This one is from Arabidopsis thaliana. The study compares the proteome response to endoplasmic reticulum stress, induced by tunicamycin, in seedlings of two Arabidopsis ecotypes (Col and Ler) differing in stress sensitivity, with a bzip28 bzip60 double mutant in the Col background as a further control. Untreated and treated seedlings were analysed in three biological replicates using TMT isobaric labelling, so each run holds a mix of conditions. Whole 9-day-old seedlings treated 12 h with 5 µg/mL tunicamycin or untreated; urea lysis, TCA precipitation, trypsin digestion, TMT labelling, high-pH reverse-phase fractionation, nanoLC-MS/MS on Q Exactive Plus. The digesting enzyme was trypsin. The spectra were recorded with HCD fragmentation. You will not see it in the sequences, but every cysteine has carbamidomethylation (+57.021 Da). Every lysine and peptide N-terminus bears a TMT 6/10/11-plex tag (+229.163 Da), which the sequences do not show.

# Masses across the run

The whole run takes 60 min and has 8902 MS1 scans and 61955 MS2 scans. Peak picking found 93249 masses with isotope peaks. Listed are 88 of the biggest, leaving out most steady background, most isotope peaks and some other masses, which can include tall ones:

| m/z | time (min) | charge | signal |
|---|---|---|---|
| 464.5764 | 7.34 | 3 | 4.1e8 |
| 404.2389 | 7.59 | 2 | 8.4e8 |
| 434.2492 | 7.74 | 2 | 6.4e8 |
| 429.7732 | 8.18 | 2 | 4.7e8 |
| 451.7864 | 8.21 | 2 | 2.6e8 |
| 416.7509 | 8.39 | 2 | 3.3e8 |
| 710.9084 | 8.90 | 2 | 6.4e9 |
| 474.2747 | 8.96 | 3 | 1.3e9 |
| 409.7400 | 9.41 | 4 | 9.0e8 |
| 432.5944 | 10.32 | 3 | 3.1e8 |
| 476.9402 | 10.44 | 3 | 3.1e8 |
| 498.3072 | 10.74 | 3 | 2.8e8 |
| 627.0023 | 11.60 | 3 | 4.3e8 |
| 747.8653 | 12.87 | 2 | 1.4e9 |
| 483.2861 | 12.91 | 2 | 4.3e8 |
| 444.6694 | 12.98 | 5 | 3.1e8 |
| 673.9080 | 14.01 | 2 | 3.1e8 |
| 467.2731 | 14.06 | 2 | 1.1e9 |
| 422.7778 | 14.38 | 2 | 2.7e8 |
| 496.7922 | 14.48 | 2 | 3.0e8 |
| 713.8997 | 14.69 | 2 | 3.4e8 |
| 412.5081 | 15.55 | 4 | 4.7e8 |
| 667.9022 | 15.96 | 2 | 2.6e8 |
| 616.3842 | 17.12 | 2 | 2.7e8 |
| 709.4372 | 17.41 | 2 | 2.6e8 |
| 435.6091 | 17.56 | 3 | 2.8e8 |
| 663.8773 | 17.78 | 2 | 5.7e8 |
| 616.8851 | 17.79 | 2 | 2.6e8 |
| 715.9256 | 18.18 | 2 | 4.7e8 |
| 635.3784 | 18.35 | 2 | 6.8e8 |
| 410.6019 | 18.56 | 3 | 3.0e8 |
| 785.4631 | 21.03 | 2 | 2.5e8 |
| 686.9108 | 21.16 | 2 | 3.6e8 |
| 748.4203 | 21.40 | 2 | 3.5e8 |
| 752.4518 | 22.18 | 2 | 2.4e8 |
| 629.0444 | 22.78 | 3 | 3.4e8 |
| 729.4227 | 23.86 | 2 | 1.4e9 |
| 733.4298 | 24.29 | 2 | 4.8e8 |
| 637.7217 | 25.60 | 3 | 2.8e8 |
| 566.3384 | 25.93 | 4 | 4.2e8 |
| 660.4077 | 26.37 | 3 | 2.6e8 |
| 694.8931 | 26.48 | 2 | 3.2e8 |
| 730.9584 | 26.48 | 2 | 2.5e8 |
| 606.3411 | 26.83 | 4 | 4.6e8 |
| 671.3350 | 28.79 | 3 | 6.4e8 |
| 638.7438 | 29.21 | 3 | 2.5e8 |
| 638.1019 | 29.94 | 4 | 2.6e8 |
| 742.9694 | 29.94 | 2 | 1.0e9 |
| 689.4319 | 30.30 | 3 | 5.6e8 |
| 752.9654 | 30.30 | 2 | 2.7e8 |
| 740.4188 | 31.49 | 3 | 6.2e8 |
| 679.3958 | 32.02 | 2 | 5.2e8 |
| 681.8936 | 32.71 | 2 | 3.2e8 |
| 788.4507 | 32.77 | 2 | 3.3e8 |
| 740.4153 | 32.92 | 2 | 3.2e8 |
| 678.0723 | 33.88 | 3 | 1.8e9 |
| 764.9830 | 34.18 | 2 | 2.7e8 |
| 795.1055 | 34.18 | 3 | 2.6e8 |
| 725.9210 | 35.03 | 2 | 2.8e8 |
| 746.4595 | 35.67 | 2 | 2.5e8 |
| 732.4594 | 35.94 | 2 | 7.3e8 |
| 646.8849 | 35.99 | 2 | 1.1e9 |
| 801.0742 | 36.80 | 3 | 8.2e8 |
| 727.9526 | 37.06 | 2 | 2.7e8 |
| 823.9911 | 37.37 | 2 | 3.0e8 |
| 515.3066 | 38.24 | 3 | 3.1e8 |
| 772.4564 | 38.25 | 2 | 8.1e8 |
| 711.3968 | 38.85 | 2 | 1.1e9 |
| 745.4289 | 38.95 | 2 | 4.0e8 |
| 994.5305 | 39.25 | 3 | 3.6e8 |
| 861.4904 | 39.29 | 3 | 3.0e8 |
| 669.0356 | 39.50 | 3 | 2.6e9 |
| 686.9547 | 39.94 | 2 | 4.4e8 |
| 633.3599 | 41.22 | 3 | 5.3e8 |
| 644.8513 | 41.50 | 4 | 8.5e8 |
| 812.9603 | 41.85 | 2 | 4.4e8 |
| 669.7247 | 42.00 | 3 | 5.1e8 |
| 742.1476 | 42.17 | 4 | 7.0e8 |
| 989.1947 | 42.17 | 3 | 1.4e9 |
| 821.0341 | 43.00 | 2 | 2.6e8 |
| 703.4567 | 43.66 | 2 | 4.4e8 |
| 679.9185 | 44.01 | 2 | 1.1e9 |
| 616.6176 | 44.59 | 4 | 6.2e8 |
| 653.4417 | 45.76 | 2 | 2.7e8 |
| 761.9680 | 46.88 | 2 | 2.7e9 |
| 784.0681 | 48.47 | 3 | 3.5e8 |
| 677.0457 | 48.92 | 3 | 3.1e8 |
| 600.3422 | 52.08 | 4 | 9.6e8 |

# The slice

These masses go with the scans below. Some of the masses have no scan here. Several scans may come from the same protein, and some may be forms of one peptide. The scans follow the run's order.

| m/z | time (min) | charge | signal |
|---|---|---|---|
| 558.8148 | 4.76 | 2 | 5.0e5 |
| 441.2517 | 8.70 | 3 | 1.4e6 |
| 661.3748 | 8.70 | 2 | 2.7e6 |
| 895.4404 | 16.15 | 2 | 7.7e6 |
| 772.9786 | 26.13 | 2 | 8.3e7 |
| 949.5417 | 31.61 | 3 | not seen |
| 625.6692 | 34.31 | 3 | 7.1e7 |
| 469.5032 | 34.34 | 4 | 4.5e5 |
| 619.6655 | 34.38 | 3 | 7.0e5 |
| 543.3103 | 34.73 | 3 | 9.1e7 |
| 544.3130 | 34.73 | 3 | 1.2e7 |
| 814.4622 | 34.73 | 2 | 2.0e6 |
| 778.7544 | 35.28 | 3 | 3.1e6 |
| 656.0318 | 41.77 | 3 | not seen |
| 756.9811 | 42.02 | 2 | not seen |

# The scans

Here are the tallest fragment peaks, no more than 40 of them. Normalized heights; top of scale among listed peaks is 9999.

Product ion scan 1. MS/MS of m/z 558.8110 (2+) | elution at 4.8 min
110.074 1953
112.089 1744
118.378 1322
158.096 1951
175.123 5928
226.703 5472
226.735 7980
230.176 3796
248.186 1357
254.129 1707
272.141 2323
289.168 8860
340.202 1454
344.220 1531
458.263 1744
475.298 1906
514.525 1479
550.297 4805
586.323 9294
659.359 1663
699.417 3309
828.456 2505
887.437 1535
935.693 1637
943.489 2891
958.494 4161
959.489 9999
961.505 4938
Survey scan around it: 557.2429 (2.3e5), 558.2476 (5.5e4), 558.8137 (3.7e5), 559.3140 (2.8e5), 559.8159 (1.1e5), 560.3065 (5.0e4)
Peptide call: NNQIENR
Probability correct: 99%
Could also be: none in contention
Peak annotations:
b3 586.323
y2 289.168
y1 175.123
p-NH3^2 550.297
intact tag 230.176
b4 699.417
b5 828.456
y2-NH3 272.141
y1-NH3 158.096
imm. R-NH3 112.089
b2 458.263
y5 659.359
b1 344.220

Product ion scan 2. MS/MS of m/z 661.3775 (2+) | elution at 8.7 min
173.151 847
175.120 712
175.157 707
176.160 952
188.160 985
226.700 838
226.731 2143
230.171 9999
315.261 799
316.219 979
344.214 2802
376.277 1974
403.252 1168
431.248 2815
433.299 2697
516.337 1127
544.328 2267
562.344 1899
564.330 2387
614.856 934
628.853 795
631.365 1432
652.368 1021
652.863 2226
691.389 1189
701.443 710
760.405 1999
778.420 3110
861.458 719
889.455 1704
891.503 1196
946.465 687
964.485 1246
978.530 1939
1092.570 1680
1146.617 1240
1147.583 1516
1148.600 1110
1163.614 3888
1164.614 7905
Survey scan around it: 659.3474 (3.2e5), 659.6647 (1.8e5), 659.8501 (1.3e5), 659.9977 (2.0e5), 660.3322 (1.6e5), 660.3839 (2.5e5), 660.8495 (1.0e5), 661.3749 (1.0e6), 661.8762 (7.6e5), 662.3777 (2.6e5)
Peptide call: NSLSEEGK
Probability correct: 99%
Could also be: none in contention
Peak annotations:
intact tag 230.171
y5 778.420
b2 431.248
b1 344.214
y2 433.299
b3 544.328
p-NH3^2 652.863
b5 760.405
y1 376.277
y7 978.530
y3 562.344
b6 889.455
b4 631.365
y6 891.503
y4 691.389
a2 403.252
a3 516.337
p-H2O^2 652.368
a1 316.219
a6 861.458
b7 946.465

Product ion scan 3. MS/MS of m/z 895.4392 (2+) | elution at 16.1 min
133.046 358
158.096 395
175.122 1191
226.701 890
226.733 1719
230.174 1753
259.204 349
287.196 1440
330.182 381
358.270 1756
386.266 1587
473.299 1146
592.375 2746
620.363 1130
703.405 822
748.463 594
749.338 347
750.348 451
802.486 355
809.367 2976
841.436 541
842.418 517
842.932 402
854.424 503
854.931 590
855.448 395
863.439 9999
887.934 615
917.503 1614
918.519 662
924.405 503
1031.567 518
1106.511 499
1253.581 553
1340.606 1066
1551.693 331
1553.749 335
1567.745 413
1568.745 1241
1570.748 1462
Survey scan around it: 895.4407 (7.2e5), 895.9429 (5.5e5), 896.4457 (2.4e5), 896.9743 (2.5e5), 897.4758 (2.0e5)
Peptide call: GVSFM(+15.99)VDNCSTTAR
Probability correct: 99%
Could also be: none in contention
Peak annotations:
p-CH4SO^2 863.439
y7 809.367
a4 592.375
a2 358.270
intact tag 230.174
b7-CH4SO 917.503
b2 386.266
b1 287.196
y1 175.122
b3 473.299
b4 620.363
y12-CH4SO 1340.606
b5-CH4SO 703.405
b7-CH4SO iso1 918.519
y11-CH4SO 1253.581
y8 924.405
y10-CH4SO 1106.511
y1-NH3 158.096
y3-NH3 330.182
imm. C(cam) 133.046
b6-CH4SO 802.486
a1 259.204

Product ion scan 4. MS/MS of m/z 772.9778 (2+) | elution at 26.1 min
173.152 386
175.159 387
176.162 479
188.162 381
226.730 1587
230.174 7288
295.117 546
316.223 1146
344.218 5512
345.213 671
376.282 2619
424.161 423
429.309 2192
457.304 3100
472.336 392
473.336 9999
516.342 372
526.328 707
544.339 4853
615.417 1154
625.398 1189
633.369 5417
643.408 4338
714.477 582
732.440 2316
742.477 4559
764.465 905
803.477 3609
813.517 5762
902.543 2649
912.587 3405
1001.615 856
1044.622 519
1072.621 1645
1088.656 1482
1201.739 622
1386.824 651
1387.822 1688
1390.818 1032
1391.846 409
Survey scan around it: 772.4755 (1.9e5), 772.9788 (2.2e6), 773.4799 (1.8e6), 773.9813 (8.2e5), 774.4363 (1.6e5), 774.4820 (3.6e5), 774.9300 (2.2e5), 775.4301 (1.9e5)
Peptide call: NISVVAVCPK
Probability correct: 99%
Could also be: none in contention
Peak annotations:
y2 473.336
intact tag 230.174
b6 813.517
b1 344.218
y3 633.369
b3 544.339
b5 742.477
b4 643.408
y5 803.477
b7 912.587
b2 457.304
y6 902.543
y1 376.282
y4 732.440
a2 429.309
b8 1072.621
y8 1088.656
b4-H2O 625.398
a4 615.417
a1 316.223
p-NH3^2 764.465
y7 1001.615
b3-H2O 526.328
y9 1201.739
a5 714.477
a8 1044.622
a3 516.342

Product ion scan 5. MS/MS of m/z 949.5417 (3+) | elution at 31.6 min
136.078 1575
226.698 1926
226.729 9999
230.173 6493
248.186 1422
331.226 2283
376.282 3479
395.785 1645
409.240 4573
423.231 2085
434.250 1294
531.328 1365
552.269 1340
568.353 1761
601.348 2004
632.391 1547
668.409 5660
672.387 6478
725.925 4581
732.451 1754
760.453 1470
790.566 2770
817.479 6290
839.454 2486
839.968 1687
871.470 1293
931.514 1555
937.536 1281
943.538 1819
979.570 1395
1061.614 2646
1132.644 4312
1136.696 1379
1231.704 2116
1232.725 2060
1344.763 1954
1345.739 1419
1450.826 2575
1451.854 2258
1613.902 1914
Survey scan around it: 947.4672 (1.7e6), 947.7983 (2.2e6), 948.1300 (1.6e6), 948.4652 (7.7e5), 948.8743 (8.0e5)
Peptide call: TISTQGMLAVYN(+0.98)SLSEEGKK picked at isotope +2
Probability correct: 90%
Could also be: none in contention
Peak annotations:
intact tag 230.173
b6 817.479
y8^2 668.409
y9^2 725.925
b9 1132.644
y1 376.282
y3 790.566
b8 1061.614
y9 1450.826
b1 331.226
b10 1231.704
b10 iso1 1232.725
y10 1613.902
y6^2 568.353
a5 732.451
y3^2 395.785
imm. Y 136.078
b7-NH3 931.514
b4 632.391
b5 760.453
b3 531.328

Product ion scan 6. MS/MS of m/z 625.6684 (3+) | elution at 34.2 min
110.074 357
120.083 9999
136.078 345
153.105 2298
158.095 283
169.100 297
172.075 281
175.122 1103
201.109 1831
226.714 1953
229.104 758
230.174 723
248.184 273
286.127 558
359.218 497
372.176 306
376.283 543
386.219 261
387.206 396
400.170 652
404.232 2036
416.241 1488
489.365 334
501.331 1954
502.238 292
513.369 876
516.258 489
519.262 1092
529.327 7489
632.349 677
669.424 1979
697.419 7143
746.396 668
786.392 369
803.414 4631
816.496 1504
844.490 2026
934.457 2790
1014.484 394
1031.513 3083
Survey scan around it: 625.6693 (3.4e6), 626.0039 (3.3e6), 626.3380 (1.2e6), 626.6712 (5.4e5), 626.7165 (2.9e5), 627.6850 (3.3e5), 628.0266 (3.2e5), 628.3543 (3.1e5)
Peptide call: EGLPAFPMGNIDQTR
Probability correct: 99%
Could also be: none in contention
Peak annotations:
imm. F 120.083
b3 529.327
b5 697.419
y7 803.414
y9 1031.513
y8 934.457
y3 404.232
b6 844.490
a5 669.424
a3 501.331
int(PM-CO) 201.109
a6 816.496
b2 416.241
y1 175.122
y4 519.262
int(PM) 229.104
intact tag 230.174
y5 632.349
y6 746.396
int(PMGN) 400.170
int(PMG) 286.127
b1 359.218
y9^2 516.258
y3-NH3 387.206
y9-NH3 1014.484
y7-NH3 786.392
int(PA) 169.100
y4-NH3 502.238
y1-NH3 158.095
int(GN) 172.075
y3-H2O 386.219

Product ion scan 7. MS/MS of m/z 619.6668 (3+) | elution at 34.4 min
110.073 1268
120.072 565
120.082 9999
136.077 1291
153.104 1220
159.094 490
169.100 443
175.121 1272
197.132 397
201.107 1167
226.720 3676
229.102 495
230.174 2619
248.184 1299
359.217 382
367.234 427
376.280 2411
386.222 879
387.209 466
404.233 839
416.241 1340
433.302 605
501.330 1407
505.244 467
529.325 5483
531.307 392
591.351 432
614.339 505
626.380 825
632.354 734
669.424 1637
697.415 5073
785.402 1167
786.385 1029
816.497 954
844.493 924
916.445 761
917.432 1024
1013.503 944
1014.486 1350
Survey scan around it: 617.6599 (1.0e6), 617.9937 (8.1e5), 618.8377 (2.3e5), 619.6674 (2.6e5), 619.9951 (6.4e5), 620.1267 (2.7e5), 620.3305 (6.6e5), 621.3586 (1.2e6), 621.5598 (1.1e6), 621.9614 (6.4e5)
Peptide call: no peptide assigned

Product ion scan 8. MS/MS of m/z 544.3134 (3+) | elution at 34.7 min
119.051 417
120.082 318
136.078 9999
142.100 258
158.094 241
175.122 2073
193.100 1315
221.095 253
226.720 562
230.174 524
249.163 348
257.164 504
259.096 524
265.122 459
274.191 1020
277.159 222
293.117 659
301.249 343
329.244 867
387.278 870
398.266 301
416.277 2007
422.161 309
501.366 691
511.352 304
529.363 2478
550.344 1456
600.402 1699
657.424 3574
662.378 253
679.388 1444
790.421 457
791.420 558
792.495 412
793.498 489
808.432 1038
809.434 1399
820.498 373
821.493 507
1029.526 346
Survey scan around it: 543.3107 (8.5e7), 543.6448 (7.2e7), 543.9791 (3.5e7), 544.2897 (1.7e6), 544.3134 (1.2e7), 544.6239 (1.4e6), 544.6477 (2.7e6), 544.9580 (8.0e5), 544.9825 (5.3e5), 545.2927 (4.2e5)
Peptide call: VSLAGYEEYIVR picked at isotope +3
Probability correct: 99%
Could also be: none in contention
Peak annotations:
imm. Y 136.078
b5 657.424
b3 529.363
y1 175.122
b2 416.277
b4 600.402
y4 550.344
y5 679.388
y6 iso1 809.434
int(GY-CO) 193.100
y6 808.432
y2 274.191
y3 387.278
b1 329.244
a3 501.366
int(YE) 293.117
y6-H2O iso1 791.420
int(EE) 259.096
intact tag 230.174
y2-NH3 257.164
int(YE-CO) 265.122
y6-H2O 790.421
int(YI-CO) 249.163
a1 301.249
int(YEE) 422.161
b3-H2O 511.352
b2-H2O 398.266
int(GY) 221.095
y1-NH3 158.094
int(YI) 277.159

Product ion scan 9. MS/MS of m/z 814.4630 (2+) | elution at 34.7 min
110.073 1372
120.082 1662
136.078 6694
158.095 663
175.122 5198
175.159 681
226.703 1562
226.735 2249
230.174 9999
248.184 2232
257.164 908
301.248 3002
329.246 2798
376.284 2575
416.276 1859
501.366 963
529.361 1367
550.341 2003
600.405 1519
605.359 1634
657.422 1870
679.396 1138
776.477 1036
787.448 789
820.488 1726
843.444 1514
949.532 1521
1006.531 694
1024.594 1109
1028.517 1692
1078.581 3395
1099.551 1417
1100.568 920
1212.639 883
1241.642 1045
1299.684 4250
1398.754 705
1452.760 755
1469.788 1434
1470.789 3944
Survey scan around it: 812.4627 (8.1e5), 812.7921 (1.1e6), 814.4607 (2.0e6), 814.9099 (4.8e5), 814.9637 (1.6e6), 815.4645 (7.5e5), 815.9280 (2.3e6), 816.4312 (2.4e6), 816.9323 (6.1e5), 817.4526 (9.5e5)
Peptide call: VSLAGYEEYIVR
Probability correct: 99%
Could also be: none in contention
Peak annotations:
intact tag 230.174
imm. Y 136.078
y1 175.122
y11 1299.684
b8 1078.581
a1 301.248
b1 329.246
y4 550.341
b5 657.422
b2 416.276
b6 820.488
y8 1028.517
b7 949.532
b4 600.405
y9 1099.551
b3 529.361
y5 679.396
b9 1241.642
a3 501.366
y9 iso1 1100.568
y2-NH3 257.164
y10 1212.639
y1-NH3 158.095

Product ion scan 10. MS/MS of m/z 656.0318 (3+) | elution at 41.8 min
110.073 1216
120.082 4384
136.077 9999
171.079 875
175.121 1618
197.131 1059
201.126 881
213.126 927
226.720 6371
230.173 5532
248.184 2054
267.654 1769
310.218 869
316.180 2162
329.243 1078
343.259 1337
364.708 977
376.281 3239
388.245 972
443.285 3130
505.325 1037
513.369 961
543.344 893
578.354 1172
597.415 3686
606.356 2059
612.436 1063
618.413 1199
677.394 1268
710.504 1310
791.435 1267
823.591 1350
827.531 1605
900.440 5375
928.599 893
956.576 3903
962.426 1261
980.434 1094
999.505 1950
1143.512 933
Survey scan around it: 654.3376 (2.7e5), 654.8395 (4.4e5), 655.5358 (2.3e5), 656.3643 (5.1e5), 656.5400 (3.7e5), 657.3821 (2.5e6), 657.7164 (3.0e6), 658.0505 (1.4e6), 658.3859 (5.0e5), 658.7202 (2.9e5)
Peptide call: SAM(+15.99)NDESYILPVLLR
Probability correct: 90%
Could also be: none in contention
Peak annotations:
imm. Y 136.077
intact tag 230.173
y5 597.415
y1 175.121
y7 823.591
y6 710.504
b7-H2O 962.426
b7 980.434
b2 388.245
b8 1143.512
int(LPV) 310.218

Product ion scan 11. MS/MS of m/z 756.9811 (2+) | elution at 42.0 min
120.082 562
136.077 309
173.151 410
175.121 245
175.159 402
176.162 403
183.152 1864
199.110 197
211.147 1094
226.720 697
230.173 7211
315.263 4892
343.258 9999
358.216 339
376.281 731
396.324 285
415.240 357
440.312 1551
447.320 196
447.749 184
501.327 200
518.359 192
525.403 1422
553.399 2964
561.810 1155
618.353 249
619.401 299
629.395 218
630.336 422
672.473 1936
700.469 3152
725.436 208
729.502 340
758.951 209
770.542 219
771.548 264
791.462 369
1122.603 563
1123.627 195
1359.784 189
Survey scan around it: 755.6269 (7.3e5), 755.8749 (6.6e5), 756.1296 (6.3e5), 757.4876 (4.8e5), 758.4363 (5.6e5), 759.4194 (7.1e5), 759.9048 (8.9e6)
Peptide call: no reliable match

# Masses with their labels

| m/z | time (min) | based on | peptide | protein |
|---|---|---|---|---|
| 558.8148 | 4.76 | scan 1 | NNQIENR | At5g03900 |
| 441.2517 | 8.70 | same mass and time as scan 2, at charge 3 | NSLSEEGK | At3g58610 |
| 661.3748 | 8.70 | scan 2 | NSLSEEGK | At3g58610 |
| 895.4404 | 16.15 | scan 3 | GVSFM(+15.99)VDNCSTTAR | At3g58610 |
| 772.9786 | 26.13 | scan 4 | NISVVAVCPK | At3g58610 |
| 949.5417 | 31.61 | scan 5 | TISTQGMLAVYN(+0.98)SLSEEGKK picked at isotope +2 | At3g58610 |
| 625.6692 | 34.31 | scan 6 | EGLPAFPMGNIDQTR | At3g58610 |
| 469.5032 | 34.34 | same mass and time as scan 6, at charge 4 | EGLPAFPMGNIDQTR | At3g58610 |
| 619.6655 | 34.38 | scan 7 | unassigned | - |
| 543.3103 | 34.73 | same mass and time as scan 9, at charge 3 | VSLAGYEEYIVR | At3g58610 |
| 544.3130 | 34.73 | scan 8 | VSLAGYEEYIVR picked at isotope +3 | At3g58610 |
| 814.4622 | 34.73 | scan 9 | VSLAGYEEYIVR | At3g58610 |
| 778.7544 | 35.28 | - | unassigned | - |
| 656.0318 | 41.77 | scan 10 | SAM(+15.99)NDESYILPVLLR | At5g03900 |
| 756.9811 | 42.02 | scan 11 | unassigned | - |

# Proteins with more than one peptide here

- Scans 1 and 10: 2 peptides of Uncharacterized protein At5g03900, chloroplastic (At5g03900, Q8GW20). These scans cover residues 308-322 and 449-455 of its 523 residues.
- Scans 2, 3, 4, 5, 6, 8 and 9: 6 peptides of Ketol-acid reductoisomerase, chloroplastic (At3g58610, Q05758). These scans cover residues 92-103, 237-246, 357-376, 420-434 and 503-516 of its 591 residues.